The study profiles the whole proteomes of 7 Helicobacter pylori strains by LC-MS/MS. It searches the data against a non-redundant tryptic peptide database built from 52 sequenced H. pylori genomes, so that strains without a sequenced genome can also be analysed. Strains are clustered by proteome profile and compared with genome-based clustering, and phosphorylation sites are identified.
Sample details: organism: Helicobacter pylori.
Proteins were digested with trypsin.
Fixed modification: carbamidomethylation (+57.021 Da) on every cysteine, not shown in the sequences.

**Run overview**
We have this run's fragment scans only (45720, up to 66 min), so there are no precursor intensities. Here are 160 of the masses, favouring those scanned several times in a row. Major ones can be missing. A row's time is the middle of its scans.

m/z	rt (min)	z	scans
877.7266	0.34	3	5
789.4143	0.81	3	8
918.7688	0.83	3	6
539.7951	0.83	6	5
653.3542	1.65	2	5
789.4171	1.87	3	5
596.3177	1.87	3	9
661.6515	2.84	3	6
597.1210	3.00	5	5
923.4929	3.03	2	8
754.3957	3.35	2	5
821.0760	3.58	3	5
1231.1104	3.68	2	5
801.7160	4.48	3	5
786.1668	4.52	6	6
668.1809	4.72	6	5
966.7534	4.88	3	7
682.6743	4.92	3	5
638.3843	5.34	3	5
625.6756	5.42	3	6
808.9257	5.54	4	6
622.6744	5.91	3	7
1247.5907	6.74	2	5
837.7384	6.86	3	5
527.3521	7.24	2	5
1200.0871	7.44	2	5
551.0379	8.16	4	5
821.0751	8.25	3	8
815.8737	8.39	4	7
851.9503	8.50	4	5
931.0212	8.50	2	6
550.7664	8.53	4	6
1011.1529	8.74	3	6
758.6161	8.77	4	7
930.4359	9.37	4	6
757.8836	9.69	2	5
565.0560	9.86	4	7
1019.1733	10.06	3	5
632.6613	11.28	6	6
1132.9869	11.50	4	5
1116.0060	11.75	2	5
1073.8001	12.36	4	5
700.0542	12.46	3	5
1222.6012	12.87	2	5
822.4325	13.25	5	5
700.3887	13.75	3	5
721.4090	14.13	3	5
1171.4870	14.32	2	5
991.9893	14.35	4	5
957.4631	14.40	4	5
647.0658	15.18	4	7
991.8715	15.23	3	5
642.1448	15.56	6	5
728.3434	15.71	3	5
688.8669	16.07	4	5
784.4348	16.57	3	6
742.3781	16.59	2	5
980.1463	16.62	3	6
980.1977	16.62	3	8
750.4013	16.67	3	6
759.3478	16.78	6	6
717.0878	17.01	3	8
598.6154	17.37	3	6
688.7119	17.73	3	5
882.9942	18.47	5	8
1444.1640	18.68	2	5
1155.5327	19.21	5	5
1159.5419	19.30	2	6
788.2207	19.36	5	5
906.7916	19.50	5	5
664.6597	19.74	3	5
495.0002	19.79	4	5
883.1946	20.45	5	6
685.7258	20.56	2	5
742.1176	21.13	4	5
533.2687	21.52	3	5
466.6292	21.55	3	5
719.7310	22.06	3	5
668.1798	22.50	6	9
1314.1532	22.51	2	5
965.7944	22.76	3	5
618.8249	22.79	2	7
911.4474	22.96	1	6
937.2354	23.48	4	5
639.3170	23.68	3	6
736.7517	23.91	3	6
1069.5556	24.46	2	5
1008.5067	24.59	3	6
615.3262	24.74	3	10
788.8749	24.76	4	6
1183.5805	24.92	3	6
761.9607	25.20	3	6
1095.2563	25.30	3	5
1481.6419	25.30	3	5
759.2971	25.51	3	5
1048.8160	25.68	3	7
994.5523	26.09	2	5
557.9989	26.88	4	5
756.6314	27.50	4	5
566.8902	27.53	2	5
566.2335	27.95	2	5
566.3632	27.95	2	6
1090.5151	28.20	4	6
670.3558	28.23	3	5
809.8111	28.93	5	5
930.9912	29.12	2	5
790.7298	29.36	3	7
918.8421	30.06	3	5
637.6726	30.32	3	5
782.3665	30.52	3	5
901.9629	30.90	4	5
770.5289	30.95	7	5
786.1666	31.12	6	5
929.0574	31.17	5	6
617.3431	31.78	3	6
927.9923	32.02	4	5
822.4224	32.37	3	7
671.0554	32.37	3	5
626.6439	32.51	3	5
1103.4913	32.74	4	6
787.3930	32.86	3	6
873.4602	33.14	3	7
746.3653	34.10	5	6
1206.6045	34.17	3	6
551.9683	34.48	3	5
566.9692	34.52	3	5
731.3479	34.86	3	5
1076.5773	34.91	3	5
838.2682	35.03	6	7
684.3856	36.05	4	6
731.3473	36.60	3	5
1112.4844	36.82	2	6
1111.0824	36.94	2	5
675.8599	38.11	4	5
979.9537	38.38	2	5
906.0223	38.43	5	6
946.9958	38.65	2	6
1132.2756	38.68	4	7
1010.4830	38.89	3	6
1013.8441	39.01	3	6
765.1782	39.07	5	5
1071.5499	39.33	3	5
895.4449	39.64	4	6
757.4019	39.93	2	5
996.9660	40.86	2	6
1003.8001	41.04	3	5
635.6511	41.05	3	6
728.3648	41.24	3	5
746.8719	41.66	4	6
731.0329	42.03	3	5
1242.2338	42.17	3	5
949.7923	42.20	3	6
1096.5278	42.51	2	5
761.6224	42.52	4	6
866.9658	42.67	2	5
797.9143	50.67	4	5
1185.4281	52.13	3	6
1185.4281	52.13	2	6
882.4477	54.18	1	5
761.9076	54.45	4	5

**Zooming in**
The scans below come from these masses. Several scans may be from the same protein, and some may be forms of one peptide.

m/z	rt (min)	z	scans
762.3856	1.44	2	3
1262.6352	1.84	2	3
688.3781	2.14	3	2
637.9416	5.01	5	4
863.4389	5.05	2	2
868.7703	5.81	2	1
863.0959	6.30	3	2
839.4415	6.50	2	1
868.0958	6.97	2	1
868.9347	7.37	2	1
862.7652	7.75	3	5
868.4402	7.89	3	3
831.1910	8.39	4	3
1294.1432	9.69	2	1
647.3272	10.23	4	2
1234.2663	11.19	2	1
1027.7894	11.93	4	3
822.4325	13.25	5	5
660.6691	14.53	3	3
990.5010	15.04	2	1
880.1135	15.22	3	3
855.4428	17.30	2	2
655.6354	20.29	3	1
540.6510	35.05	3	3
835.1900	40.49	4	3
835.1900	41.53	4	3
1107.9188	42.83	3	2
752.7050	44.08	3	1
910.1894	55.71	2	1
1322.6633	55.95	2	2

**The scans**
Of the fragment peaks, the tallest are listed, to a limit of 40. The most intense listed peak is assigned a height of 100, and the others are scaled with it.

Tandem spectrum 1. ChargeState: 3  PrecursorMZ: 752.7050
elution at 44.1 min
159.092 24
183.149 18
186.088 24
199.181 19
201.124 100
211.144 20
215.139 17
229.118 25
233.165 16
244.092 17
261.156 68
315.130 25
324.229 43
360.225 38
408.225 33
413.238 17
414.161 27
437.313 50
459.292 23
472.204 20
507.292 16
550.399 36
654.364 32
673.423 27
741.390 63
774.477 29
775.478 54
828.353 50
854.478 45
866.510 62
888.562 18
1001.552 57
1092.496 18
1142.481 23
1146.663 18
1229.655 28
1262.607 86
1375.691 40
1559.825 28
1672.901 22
What each peak is: y2 +NK at 261.16, y3 +F at 408.23, y4 +V at 507.29, y5 +F at 654.36, y6 +S at 741.39, y7 +L at 854.48, y8 +F at 1001.55, y10 +DI at 1229.66, b2 +NA at 186.09, b3 +E at 315.13, b11 at 1142.48, PSGGD internal at 414.16, imm W at 159.09
Shortlist:
1) NAEPSGGDWLDIFLSFVFNK (confidence 99%)
Protein: a variant or close relative of Cytotoxin associated protein A (cagA, Q60FQ7)
Probably co-isolated: DLQDIIAILGLDELSEEDKK (3+, m/z 753.07): b2 at 229.12, b4 at 472.20, y11 at 1262.61, y12 at 1375.69, y14 at 1559.83, y15 at 1672.90

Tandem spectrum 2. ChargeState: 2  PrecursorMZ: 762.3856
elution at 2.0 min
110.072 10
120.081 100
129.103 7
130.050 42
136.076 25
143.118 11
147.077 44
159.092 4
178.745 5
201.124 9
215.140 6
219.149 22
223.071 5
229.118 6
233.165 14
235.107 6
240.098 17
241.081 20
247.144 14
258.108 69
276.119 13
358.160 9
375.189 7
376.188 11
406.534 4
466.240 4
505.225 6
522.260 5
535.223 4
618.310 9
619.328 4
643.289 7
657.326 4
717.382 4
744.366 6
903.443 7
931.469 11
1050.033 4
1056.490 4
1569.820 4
What each peak is: y1 +Q at 147.08, y2 +E at 276.12, y3 +V at 375.19, y4 +F at 522.26, b4 at 505.23, b5 +L at 618.31, b6 +V at 717.38, b8 +DA at 903.44, y1-NH3 at 130.05, y2-H2O at 258.11, y3-NH3 at 358.16, a2 at 233.17, DL-CO internal at 201.12, VF-CO internal at 219.15, DL internal at 229.12, VF internal at 247.14, FVE internal at 376.19, imm F at 120.08
Shortlist:
1) FIEDLVDAVFVEQ (confidence 99%)
Protein: Signal recognition particle receptor FtsY (ftsY, A0ABD7CCX3)

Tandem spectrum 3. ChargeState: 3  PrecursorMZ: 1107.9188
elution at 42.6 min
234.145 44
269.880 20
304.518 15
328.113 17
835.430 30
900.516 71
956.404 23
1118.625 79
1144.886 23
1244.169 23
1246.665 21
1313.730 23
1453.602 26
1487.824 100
What each peak is: y2 +SK at 234.15, y8 at 900.52, y14 at 1487.82, y24++ at 1244.17, b8 at 835.43, b11 +GII at 1118.63, b13 +GA at 1246.67, PDD internal at 328.11
Shortlist:
1) LGVEAEVHGIIGATENMIGPAAYKPDDILISK (confidence 60%)
Protein: Cytosol aminopeptidase (pepA, O25294), if the peptide is right

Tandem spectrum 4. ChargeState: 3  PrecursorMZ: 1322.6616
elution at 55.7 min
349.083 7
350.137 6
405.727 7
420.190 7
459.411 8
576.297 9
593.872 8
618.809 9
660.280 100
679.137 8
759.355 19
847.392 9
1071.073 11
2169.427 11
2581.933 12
What each peak is: y6 at 660.28, y7 +V at 759.36, b3 +SDF at 350.14, b5 +LI at 576.30
Shortlist:
1) SDFLIIENVGNLVCPSSYNLGAAMNIVLLSVPEGDDK picked at isotope +2 (confidence 25%)
2) SDFLIIENVGNLVCPSSYNLGAAMN(deam)IVLLSVPEGDDK picked at isotope +1 (confidence 10%)
3) SDFLIIENVGNLVCPSSYN(deam)LGAAMNIVLLSVPEGDDK picked at isotope +1 (confidence 10%)
4) SDFLIIENVGN(deam)LVCPSSYNLGAAMNIVLLSVPEGDDK picked at isotope +1 (confidence 10%)
Protein: Hydrogenase/urease maturation factor HypB (hypB, O25560), if the peptide is right

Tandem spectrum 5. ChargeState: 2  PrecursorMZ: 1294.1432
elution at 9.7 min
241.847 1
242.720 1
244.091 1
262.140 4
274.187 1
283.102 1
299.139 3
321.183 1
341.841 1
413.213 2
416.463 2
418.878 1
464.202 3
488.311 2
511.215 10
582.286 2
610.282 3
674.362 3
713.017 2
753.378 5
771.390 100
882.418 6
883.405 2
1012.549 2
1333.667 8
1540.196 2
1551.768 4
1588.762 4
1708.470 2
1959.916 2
What each peak is: y2 +DK at 262.14, y4 +SD at 464.20, y7 +PPI at 771.39, y9 +IQ at 1012.55, y7-H2O at 753.38, y8-NH3 at 882.42, QD internal at 244.09
Shortlist:
1) INTQQIQDFMENIIQPPISDDK (confidence 60%)
Protein: a variant or close relative of Cytotoxin associated protein A (cagA, Q60FQ7), if the peptide is right

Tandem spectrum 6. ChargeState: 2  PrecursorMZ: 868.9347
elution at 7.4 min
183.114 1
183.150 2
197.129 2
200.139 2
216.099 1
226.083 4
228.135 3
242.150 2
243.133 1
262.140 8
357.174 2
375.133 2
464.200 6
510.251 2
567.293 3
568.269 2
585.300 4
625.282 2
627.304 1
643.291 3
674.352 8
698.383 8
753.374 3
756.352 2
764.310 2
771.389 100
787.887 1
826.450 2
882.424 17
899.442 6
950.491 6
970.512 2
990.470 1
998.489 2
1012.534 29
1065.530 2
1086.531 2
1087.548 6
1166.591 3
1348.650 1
What each peak is: y2 +DK at 262.14, y4 +SD at 464.20, y7 +PPI at 771.39, y8 +Q at 899.44, y9 +I at 1012.53, y7-H2O at 753.37, y8-NH3 at 882.42, NI-CO internal at 200.14, NI internal at 228.14, IQ internal at 242.15, MEN internal at 375.13, PPISDD internal at 625.28
Shortlist:
1) SFMENIIQPPISDDK picked at isotope +3 (confidence 80%)
Protein: Cytotoxin associated protein A (cagA, Q60FQ7), if the peptide is right

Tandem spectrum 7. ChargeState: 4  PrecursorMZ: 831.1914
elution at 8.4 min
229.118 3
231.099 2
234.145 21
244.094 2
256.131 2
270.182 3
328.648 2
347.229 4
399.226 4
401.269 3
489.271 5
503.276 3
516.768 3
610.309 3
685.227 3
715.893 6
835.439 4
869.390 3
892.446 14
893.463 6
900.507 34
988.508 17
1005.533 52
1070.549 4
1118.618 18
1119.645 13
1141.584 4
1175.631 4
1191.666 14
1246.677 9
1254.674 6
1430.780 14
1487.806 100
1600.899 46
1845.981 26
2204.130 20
What each peak is: y2 +SK at 234.15, y3 +I at 347.23, y8 at 900.51, y10 +YK at 1191.67, y13 +PAA at 1430.78, y13++ at 715.89, y14 +G at 1487.81, y15 +I at 1600.90, y17 +NM at 1845.98, y21 at 2204.13, b3 +LGV at 270.18, b4 +E at 399.23, b8 at 835.44, b9 +G at 892.45, b10 +I at 1005.53, b10++ at 503.28, b11 +I at 1118.62, b12 +G at 1175.63, b13 +A at 1246.68, VE internal at 229.12, TE internal at 231.10, EN internal at 244.09
Shortlist:
1) LGVEAEVHGIIGATENMIGPAAYKPDDILISK (confidence 99%)
Protein: Cytosol aminopeptidase (pepA, O25294)

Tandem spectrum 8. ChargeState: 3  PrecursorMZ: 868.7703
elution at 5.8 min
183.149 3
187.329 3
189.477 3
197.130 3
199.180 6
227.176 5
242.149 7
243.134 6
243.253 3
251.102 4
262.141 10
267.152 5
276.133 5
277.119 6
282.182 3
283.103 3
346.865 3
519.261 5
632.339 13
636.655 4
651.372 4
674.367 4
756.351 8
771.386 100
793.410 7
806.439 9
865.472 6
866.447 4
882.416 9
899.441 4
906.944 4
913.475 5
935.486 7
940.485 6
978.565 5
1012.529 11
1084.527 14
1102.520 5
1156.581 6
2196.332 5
What each peak is: y2 +DK at 262.14, y7 at 771.39, y8 +Q at 899.44, y9 +I at 1012.53, y8-NH3 at 882.42, II-CO internal at 199.18, II internal at 227.18, IQ internal at 242.15
Shortlist:
1) INTQTIRDFM(ox)ENIIQPPISDDK (confidence 60%)
Protein: a variant or close relative of Cytotoxin associated protein A (cagA, Q60FQ7), if the peptide is right

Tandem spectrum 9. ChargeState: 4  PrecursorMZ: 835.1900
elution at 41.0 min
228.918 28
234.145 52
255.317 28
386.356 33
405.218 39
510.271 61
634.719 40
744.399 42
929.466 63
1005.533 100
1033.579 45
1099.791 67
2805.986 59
What each peak is: y2 +SK at 234.15, y14++ at 744.40, b10 at 1005.53
Shortlist:
1) LGVEAEVHGIIGATENM(ox)IGPAAYKPDDILISK (confidence 60%)
Protein: Cytosol aminopeptidase (pepA, O25294), if the peptide is right

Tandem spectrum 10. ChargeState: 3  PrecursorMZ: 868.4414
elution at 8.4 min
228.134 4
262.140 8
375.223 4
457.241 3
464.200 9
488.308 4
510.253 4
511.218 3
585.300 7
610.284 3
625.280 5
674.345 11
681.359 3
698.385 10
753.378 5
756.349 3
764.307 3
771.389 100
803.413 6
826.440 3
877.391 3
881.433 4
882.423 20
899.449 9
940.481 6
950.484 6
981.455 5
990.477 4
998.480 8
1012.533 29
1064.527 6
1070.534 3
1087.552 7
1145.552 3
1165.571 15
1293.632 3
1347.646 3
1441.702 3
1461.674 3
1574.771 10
What each peak is: y2 +DK at 262.14, y4 +SD at 464.20, y7 +PPI at 771.39, y8 +Q at 899.45, y9 +I at 1012.53, b2 +IN at 228.13, b4 +TQ at 457.24, b5 +Q at 585.30, b6 +I at 698.39, b7 +Q at 826.44, b8 +N at 940.48, b9 +F at 1087.55, y7-H2O at 753.38, y8-H2O at 881.43, y8-NH3 at 882.42, y18-H2O++ at 1064.53, b6-NH3 at 681.36, b9-NH3 at 1070.53, PPISD internal at 510.25, PPISDD internal at 625.28
Shortlist:
1) INTQQIQNFM(ox)ENIIQPPISDDK picked at isotope +1 (confidence 90%)
Protein: a variant or close relative of Cytotoxin associated protein A (cagA, Q60FQ7)

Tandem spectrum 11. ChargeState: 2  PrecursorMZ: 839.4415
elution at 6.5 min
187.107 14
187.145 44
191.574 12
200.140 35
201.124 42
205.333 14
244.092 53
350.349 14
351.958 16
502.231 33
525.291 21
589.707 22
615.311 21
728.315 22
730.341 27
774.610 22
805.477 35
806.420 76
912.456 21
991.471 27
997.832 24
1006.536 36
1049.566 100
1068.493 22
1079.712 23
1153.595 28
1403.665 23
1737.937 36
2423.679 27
What each peak is: b4 at 502.23, b5 +I at 615.31, b6 +D at 730.34, b12 at 1403.67
Shortlist:
1) LEQMIDELKDSTKK (confidence 90%)
Protein: a variant or close relative of Cytotoxin associated protein A (cagA, Q60FQ7)

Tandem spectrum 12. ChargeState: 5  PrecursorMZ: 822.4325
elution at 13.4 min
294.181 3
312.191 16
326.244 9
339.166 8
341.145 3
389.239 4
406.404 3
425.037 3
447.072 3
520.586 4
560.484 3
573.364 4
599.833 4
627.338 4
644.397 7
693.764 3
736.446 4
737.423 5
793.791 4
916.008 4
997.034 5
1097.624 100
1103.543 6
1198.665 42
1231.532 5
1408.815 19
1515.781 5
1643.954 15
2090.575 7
What each peak is: y3 +IEK at 389.24, y5 +AI at 573.36, y6 +A at 644.40, y10 at 1097.62, y11 +T at 1198.67, y11++ at 599.83, y13 +PI at 1408.82, b3 +VIL at 326.24, b7-H2O at 736.45, b7-NH3 at 737.42, PIT-H2O internal at 294.18, PIT internal at 312.19, PEN internal at 341.15
Shortlist:
1) VILINSNPATVMTDPEFSHQTYIQPITPENIAAIIEK (confidence 60%)
Protein: Carbamoyl phosphate synthase large chain (carB, A0A7K1P1C1), if the peptide is right

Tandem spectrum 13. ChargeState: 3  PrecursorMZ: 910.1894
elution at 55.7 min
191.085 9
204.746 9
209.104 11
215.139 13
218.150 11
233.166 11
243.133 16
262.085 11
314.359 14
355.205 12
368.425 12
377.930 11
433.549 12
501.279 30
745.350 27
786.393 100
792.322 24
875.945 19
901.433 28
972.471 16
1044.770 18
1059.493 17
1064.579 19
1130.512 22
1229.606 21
What each peak is: -
Shortlist: unknown

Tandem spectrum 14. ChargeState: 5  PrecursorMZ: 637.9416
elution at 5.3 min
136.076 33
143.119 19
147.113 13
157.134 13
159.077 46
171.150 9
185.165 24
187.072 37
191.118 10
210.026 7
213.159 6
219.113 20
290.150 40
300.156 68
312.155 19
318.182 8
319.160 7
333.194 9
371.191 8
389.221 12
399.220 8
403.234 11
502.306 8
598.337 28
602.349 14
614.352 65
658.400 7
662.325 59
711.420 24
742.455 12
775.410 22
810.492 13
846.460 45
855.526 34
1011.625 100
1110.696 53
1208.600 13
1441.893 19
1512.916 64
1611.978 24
What each peak is: y1 +K at 147.11, y5 at 602.35, y7 +LM at 846.46, a2 at 171.15, imm Y at 136.08
Shortlist:
1) VVPVDIYLPGCAPRPETLQYALMVLQDK (confidence 60%)
Protein: NADH-quinone oxidoreductase subunit B (nuoB, O25851), if the peptide is right
Probably co-isolated: DALVAFALVGVLKPVVGDK (3+, m/z 637.72): b2 at 187.07, b3 at 300.16, y3 at 319.16, y6 at 614.35, y8 at 855.53, y10 at 1011.63, y15 at 1512.92, y16 at 1611.98

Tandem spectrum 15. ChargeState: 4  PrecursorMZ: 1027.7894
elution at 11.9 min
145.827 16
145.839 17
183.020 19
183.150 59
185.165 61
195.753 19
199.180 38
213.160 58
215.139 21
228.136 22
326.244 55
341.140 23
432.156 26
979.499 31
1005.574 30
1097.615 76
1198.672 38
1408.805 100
What each peak is: y10 at 1097.62, y11 +T at 1198.67, y13 +PI at 1408.81, b2 +VI at 213.16, b3 +L at 326.24, b10-H2O at 1005.57, a2 at 185.17, IT internal at 215.14, IN internal at 228.14
Shortlist:
1) VILINSNPATVMTDPEFSHQTYIQPITPENIAAIIEK (confidence 60%)
Protein: Carbamoyl phosphate synthase large chain (carB, A0A7K1P1C1), if the peptide is right

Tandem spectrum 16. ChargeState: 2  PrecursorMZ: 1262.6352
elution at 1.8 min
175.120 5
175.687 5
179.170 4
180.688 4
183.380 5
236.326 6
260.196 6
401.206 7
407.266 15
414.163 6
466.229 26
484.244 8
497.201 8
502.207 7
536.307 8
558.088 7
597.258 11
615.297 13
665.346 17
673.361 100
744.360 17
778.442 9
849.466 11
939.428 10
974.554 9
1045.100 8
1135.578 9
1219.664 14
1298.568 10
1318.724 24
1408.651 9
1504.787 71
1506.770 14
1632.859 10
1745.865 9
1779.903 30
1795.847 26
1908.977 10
What each peak is: y2 +LK at 260.20, y3 +F at 407.27, y4 +E at 536.31, y5 +E at 665.35, y6 +I at 778.44, y7 +A at 849.47, y10 +QEL at 1219.66, y11 +V at 1318.72, y13 +GE at 1504.79, y14 +Q at 1632.86, y15 +F at 1779.90, b4 at 401.21, b7 +SQQ at 744.36, b16 at 1745.87
Shortlist:
1) AELSSQQFQGEVQELAIEEFLK picked at isotope +1 (confidence 99%)
Protein: DUF2130 domain-containing protein (F7218_06250, A0A7K1P1I7)

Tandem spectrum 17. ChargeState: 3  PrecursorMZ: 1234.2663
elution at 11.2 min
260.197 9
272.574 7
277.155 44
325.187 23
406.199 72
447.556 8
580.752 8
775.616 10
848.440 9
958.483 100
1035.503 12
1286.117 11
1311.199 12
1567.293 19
What each peak is: y2 +LK at 260.20, y9 at 958.48, b2 +YL at 277.16, b3 +E at 406.20, b9 at 1035.50, PQV internal at 325.19
Shortlist:
1) YLEYPQVAAYLGQDGTNAVEFYLHPNGDISDLK (confidence 60%)
Protein: a variant or close relative of Energy transducer TonB (EGW01_04095, A0A3N5DF83), if the peptide is right

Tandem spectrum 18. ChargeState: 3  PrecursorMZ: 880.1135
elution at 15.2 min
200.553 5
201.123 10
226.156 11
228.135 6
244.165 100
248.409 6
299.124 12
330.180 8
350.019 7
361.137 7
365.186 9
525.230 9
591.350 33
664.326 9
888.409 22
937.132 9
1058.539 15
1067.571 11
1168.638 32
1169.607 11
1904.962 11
What each peak is: y2 +PK at 244.17, y5 +SFI at 591.35, y9 at 1067.57, y10 +T at 1168.64, b4 at 361.14, b9 at 888.41, y2-H2O at 226.16, IS internal at 201.12, LN internal at 228.14
Shortlist:
1) TGSDELGLDLGGLNQTDTFISFIPK (confidence 90%)
Protein: CusA/CzcA family heavy metal efflux RND transporter (C2842_04975, A0AAN1MWU2)

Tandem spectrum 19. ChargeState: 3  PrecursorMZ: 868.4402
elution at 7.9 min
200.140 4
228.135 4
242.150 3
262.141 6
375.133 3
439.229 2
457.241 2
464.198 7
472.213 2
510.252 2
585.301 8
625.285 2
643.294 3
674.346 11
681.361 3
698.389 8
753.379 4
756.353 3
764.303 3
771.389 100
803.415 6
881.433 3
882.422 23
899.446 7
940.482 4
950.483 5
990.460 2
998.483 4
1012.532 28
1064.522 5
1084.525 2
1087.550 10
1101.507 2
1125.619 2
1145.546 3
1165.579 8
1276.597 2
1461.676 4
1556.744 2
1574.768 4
What each peak is: y2 +DK at 262.14, y4 +SD at 464.20, y7 +PPI at 771.39, y8 +Q at 899.45, y9 +I at 1012.53, y10 +I at 1125.62, b2 +IN at 228.14, b4 +TQ at 457.24, b5 +Q at 585.30, b6 +I at 698.39, b8 +QN at 940.48, b9 +F at 1087.55, y7-H2O at 753.38, y8-H2O at 881.43, y8-NH3 at 882.42, y18-H2O++ at 1064.52, b4-H2O at 439.23, b6-NH3 at 681.36, a2 at 200.14, QI internal at 242.15, NTQQ internal at 472.21, PPISDD internal at 625.29
Shortlist:
1) INTQQIQNFM(ox)ENIIQPPISDDK picked at isotope +1 (confidence 90%)
Protein: a variant or close relative of Cytotoxin associated protein A (cagA, Q60FQ7)

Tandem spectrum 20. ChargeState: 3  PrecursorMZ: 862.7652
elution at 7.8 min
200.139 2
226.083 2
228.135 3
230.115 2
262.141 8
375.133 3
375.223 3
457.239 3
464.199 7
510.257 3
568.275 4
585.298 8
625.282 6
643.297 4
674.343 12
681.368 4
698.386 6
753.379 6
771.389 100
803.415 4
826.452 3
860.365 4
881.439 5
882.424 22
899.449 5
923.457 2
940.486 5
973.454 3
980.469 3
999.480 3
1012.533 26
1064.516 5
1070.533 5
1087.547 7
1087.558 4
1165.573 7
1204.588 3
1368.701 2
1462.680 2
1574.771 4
What each peak is: y2 +DK at 262.14, y4 +SD at 464.20, y6 +PI at 674.34, y7 +P at 771.39, y8 +Q at 899.45, y9 +I at 1012.53, y12 +ENI at 1368.70, b2 +IN at 228.14, b4 +TQ at 457.24, b5 +Q at 585.30, b6 +I at 698.39, b7 +Q at 826.45, b8 +N at 940.49, b9 +F at 1087.56, b13 at 1574.77, y7-H2O at 753.38, y8-H2O at 881.44, y8-NH3 at 882.42, b5-NH3 at 568.28, b8-NH3 at 923.46, b9-NH3 at 1070.53, a2 at 200.14, TQ internal at 230.12, MEN internal at 375.13, PPISD internal at 510.26, PPISDD internal at 625.28
Shortlist:
1) INTQQIQNFMENIIQPPISDDK (confidence 99%)
Protein: a variant or close relative of Cytotoxin associated protein A (cagA, Q60FQ7)

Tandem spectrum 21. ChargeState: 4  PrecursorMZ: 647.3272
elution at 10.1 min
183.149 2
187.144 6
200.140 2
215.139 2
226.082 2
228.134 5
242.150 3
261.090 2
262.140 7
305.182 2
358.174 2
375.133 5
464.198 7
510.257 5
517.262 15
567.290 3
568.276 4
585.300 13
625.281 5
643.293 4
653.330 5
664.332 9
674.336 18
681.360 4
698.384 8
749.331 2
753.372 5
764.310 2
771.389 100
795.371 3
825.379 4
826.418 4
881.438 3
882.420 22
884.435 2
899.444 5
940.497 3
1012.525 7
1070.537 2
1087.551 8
Same neutral mass as scan 20, at another charge, but 2 min later. Recurring here: scan 20's b6, b9, y2, y4, y6, y7, y8 and y9.
What each peak is: y2 +DK at 262.14, y4 +SD at 464.20, y6 +PI at 674.34, y7 +P at 771.39, y8 +Q at 899.44, y9 +I at 1012.53, b2 +IN at 228.13, b5 +TQQ at 585.30, b6 +I at 698.38, b9 +QNF at 1087.55, y7-H2O at 753.37, y8-H2O at 881.44, y8-NH3 at 882.42, b5-H2O at 567.29, b5-NH3 at 568.28, b6-NH3 at 681.36, b9-NH3 at 1070.54, a2 at 200.14, QI internal at 242.15, ME internal at 261.09, TQQ internal at 358.17, MEN internal at 375.13, PPISD internal at 510.26, PPISDD internal at 625.28
Shortlist:
1) INTQQIQNFMENIIQPPISDDK (confidence 99%)
Protein: a variant or close relative of Cytotoxin associated protein A (cagA, Q60FQ7)

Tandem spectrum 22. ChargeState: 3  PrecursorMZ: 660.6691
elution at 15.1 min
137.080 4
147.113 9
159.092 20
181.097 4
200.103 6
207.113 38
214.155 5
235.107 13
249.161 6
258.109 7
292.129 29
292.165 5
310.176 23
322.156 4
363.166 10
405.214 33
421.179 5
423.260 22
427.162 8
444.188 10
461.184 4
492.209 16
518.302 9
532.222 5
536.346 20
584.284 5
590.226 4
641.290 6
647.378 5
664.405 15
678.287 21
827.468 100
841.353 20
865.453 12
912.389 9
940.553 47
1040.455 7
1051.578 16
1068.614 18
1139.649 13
What each peak is: y1 +K at 147.11, y2 +Y at 310.18, y3 +L at 423.26, y4 +I at 536.35, y5 +Q at 664.41, y6 +Y at 827.47, y7 +I at 940.55, y8 +Q at 1068.61, y9 +A at 1139.65, b2 +AY at 235.11, b3 +Q at 363.17, b4 +E at 492.21, b5 +W at 678.29, b6 +Y at 841.35, b7 +A at 912.39, b8 +Q at 1040.46, y2-H2O at 292.17, y5-NH3 at 647.38, y8-NH3 at 1051.58, a2 at 207.11, AQ internal at 200.10, QE internal at 258.11, YQ internal at 292.13, QIY internal at 405.21, QEW internal at 444.19, IYQI internal at 518.30, imm W at 159.09
Shortlist:
1) AYQEWYAQIYQILYK (confidence 99%)
Protein: TonB C-terminal domain-containing protein (EC574_07625, A0A438ZE24)

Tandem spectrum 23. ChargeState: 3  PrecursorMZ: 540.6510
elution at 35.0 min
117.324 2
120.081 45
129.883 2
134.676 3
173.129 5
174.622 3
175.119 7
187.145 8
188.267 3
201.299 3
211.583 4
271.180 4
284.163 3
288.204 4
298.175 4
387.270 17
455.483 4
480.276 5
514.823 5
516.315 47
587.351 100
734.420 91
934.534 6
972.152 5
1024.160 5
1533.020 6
What each peak is: y1 +R at 175.12, y2 +I at 288.20, y3 +V at 387.27, y4 +E at 516.32, y5 +A at 587.35, y6 +F at 734.42, y8 +SL at 934.53, y2-NH3 at 271.18, b3-H2O at 298.18, a2 at 187.15, imm F at 120.08
Shortlist:
1) ITTLSVASLFAEVIR (confidence 99%)
Protein: a variant or close relative of Ribose-phosphate pyrophosphokinase (prs, P56184)

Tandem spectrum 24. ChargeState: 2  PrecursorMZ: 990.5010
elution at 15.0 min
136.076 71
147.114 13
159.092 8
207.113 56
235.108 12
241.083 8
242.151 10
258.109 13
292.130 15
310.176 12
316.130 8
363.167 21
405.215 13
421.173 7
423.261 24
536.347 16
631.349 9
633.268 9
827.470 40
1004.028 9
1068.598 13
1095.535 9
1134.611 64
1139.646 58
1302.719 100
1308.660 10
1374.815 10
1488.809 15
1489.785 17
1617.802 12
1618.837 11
Same neutral mass as scan 22, in a different charge state and at about the same time. Recurring here: scan 22's b3, y1, y2, y3, y4, y6, y8 and y9.
What each peak is: y1 +K at 147.11, y2 +Y at 310.18, y3 +L at 423.26, y4 +I at 536.35, y6 +YQ at 827.47, y8 +QI at 1068.60, y9 +A at 1139.65, y10 +Y at 1302.72, y11 +W at 1488.81, b2 +AY at 235.11, b3 +Q at 363.17, a2 at 207.11, QI internal at 242.15, QE internal at 258.11, YQ internal at 292.13, EW internal at 316.13, QIY internal at 405.22, YQE internal at 421.17, imm Y at 136.08, imm W at 159.09
Shortlist:
1) AYQEWYAQIYQILYK (confidence 99%)
Protein: TonB C-terminal domain-containing protein (EC574_07625, A0A438ZE24)

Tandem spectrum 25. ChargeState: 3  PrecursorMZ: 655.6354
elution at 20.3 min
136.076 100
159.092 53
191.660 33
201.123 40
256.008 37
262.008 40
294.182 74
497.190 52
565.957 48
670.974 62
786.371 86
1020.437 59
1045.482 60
What each peak is: y2 +FK at 294.18, y6 at 786.37, y8 +VC at 1045.48, imm W at 159.09
Shortlist:
1) MGLFEGVWVCSFEEFK (confidence 60%)
Protein: DUF2130 domain-containing protein (F7218_06250, A0A7K1P1I7), if the peptide is right

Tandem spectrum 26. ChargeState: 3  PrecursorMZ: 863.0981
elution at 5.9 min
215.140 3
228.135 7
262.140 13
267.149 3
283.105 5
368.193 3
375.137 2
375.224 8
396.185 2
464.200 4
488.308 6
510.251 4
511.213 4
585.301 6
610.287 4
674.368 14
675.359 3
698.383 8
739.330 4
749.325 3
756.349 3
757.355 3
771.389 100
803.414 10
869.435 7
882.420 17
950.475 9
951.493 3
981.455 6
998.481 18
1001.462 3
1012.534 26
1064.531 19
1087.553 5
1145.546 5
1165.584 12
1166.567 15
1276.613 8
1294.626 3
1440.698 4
What each peak is: y2 +DK at 262.14, y4 +SD at 464.20, y7 +PPI at 771.39, y9 +IQ at 1012.53, b2 +IN at 228.14, b5 +TQQ at 585.30, b6 +I at 698.38, y8-NH3 at 882.42, MEN internal at 375.14
Shortlist:
1) INTQQIQDFMENIIQPPISDDK (confidence 85%)
Protein: a variant or close relative of Cytotoxin associated protein A (cagA, Q60FQ7)
Probably co-isolated: QGNLDVELEFFQTNFEGEIIDK (3+, m/z 862.42): y3 at 375.22, y4 at 488.31, b7 at 756.35, y7 at 803.41, b8 at 869.44, b9 at 998.48, y9 at 1064.53, b10 at 1145.55, y10 at 1165.58, y12 at 1440.70

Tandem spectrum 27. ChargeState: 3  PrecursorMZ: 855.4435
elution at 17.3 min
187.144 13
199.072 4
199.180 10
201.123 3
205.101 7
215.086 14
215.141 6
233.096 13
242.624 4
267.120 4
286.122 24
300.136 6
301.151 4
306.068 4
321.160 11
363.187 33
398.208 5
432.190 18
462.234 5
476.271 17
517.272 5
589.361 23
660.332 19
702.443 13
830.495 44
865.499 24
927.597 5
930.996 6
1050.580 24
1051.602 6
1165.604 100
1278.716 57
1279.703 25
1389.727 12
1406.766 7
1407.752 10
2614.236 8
What each peak is: -
Shortlist: no confident match
A peptide near this m/z would explain some peaks: MTAQLDNAYILLTDK (2+, m/z 855.44): b2 at 233.10, y3 at 363.19, b4 at 432.19, y4 at 476.27, y6 at 702.44, y7 at 865.50, y9 at 1050.58, y10 at 1165.60

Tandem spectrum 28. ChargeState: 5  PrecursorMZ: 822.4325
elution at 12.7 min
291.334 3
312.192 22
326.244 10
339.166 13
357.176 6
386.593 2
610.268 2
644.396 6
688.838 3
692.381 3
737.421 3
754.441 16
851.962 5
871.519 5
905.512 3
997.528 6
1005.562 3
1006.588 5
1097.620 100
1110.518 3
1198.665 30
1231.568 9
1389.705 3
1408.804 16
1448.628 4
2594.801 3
What each peak is: y6 at 644.40, y8 +NI at 871.52, y10 +PE at 1097.62, y11 +T at 1198.67, y13 +PI at 1408.80, b3 +VIL at 326.24, b7 at 754.44, b7-NH3 at 737.42, b9-NH3 at 905.51, b10-H2O at 1005.56, PIT internal at 312.19, ENI-H2O internal at 339.17, ENI internal at 357.18
Shortlist:
1) VILINSNPATVMTDPEFSHQTYIQPITPENIAAIIEK (confidence 60%)
Protein: Carbamoyl phosphate synthase large chain (carB, A0A7K1P1C1), if the peptide is right

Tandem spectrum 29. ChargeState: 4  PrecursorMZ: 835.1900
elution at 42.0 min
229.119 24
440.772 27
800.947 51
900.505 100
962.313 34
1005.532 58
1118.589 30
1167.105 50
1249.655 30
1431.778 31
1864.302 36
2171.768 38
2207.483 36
What each peak is: y8 at 900.51, y15++ at 800.95, y22++ at 1167.11, b10 at 1005.53, VE internal at 229.12
Shortlist:
1) LGVEAEVHGIIGATENM(ox)IGPAAYKPDDILISK (confidence 60%)
Protein: Cytosol aminopeptidase (pepA, O25294), if the peptide is right

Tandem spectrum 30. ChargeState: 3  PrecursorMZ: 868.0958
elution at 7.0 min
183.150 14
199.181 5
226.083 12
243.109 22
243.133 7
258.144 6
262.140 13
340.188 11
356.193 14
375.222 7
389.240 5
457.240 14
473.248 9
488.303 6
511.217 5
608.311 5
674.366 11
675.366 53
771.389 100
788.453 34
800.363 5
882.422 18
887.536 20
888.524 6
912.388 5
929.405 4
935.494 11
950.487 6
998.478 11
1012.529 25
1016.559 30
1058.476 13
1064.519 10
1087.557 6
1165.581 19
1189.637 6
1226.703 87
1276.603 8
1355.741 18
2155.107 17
Compared with scan 21, the neutral mass is about 15.99 Da heavier. Recurring here: scan 21's b9, y2, y7 and y9.
What each peak is: y2 +DK at 262.14, y7 at 771.39, y9 +IQ at 1012.53, b4 at 457.24, b9 at 1087.56, y8-NH3 at 882.42, y18-H2O++ at 1064.52, IQN internal at 356.19
Shortlist:
1) INTQQIQNFM(ox)ENIIQPPISDDK (confidence 60%)
Protein: a variant or close relative of Cytotoxin associated protein A (cagA, Q60FQ7), if the peptide is right

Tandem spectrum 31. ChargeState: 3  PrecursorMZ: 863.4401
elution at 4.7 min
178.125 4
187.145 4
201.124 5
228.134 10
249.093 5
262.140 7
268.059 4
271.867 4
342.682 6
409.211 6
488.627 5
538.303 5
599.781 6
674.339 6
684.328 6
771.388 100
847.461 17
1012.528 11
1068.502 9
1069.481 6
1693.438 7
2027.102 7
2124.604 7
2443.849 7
What each peak is: y2 +DK at 262.14, y6 at 674.34, y7 +P at 771.39, y9 +IQ at 1012.53, b2 +IN at 228.13, IS internal at 201.12
Shortlist:
1) INTQTIRDFMENIIQPPISDDK (confidence 60%)
Protein: a variant or close relative of Cytotoxin associated protein A (cagA, Q60FQ7), if the peptide is right

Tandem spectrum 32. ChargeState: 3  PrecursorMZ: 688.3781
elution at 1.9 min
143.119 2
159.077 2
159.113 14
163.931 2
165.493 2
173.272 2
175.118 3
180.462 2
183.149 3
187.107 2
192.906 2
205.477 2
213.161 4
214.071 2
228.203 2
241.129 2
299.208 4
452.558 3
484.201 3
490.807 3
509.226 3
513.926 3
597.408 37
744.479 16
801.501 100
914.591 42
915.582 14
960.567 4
What each peak is: y1 +R at 175.12, y5 at 597.41, y5++ at 299.21, y6 +F at 744.48, y7 +G at 801.50, y8 +I at 914.59, b2 +SV at 187.11, b5-H2O at 484.20, a2 at 159.11, VI internal at 213.16
Shortlist:
1) SVDEAYSIANVIGFPIIVR (confidence 90%)
Protein: Carbamoyl phosphate synthase large chain (carB, A0A7K1P1C1)

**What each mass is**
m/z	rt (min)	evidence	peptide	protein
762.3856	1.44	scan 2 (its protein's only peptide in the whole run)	FIEDLVDAVFVEQ	ftsY (rests on one peptide)
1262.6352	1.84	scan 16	AELSSQQFQGEVQELAIEEFLK picked at isotope +1	DUF2130 domain-containing protein (A0A7K1P1I7)
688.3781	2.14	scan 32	SVDEAYSIANVIGFPIIVR	carB
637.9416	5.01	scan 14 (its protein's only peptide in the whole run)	VVPVDIYLPGCAPRPETLQYALMVLQDK (uncertain)	nuoB, if the peptide is right (rests on one peptide)
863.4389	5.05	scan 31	INTQTIRDFMENIIQPPISDDK (uncertain)	a variant or close relative of cagA, if the peptide is right
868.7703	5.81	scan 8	INTQTIRDFM(ox)ENIIQPPISDDK (uncertain)	a variant or close relative of cagA, if the peptide is right
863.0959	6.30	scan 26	INTQQIQDFMENIIQPPISDDK	a variant or close relative of cagA
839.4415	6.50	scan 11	LEQMIDELKDSTKK	a variant or close relative of cagA
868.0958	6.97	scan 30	INTQQIQNFM(ox)ENIIQPPISDDK (uncertain)	a variant or close relative of cagA, if the peptide is right
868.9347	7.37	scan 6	SFMENIIQPPISDDK picked at isotope +3 (uncertain)	cagA, if the peptide is right
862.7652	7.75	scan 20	INTQQIQNFMENIIQPPISDDK	a variant or close relative of cagA
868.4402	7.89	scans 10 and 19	INTQQIQNFM(ox)ENIIQPPISDDK picked at isotope +1	a variant or close relative of cagA
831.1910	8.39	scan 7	LGVEAEVHGIIGATENMIGPAAYKPDDILISK	pepA
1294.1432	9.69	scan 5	INTQQIQDFMENIIQPPISDDK (uncertain)	a variant or close relative of cagA, if the peptide is right
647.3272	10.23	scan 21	INTQQIQNFMENIIQPPISDDK	a variant or close relative of cagA
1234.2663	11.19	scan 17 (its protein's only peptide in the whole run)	YLEYPQVAAYLGQDGTNAVEFYLHPNGDISDLK (uncertain)	a variant or close relative of Energy transducer TonB (A0A3N5DF83), if the peptide is right (rests on one peptide)
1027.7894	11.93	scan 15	VILINSNPATVMTDPEFSHQTYIQPITPENIAAIIEK (uncertain)	carB, if the peptide is right
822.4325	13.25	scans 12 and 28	VILINSNPATVMTDPEFSHQTYIQPITPENIAAIIEK (uncertain)	carB, if the peptide is right
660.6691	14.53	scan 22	AYQEWYAQIYQILYK	TonB C-terminal domain-containing protein (A0A438ZE24)
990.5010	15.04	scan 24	AYQEWYAQIYQILYK	TonB C-terminal domain-containing protein (A0A438ZE24)
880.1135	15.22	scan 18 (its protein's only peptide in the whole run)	TGSDELGLDLGGLNQTDTFISFIPK	CusA/CzcA family heavy metal efflux RND transporter (A0AAN1MWU2) (rests on one peptide)
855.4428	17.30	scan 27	unknown	-
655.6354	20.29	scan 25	MGLFEGVWVCSFEEFK (uncertain)	DUF2130 domain-containing protein (A0A7K1P1I7), if the peptide is right
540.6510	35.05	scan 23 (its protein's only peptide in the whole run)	ITTLSVASLFAEVIR	a variant or close relative of prs (rests on one peptide)
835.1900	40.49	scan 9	LGVEAEVHGIIGATENM(ox)IGPAAYKPDDILISK (uncertain)	pepA, if the peptide is right
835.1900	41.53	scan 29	LGVEAEVHGIIGATENM(ox)IGPAAYKPDDILISK (uncertain)	pepA, if the peptide is right
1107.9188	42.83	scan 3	LGVEAEVHGIIGATENMIGPAAYKPDDILISK (uncertain)	pepA, if the peptide is right
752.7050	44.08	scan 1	NAEPSGGDWLDIFLSFVFNK	a variant or close relative of cagA
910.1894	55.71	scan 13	unknown	-
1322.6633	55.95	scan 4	SDFLIIENVGNLVCPSSYNLGAAMNIVLLSVPEGDDK picked at isotope +2 (only a guess)	hypB, if the peptide is right

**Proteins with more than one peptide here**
- Scans 1, 10, 11, 19, 20, 21 and 26: 4 peptides of Cytotoxin associated protein A (cagA, Q60FQ7) or of its close relatives. Scans 5, 6, 8, 30 and 31 may belong here too.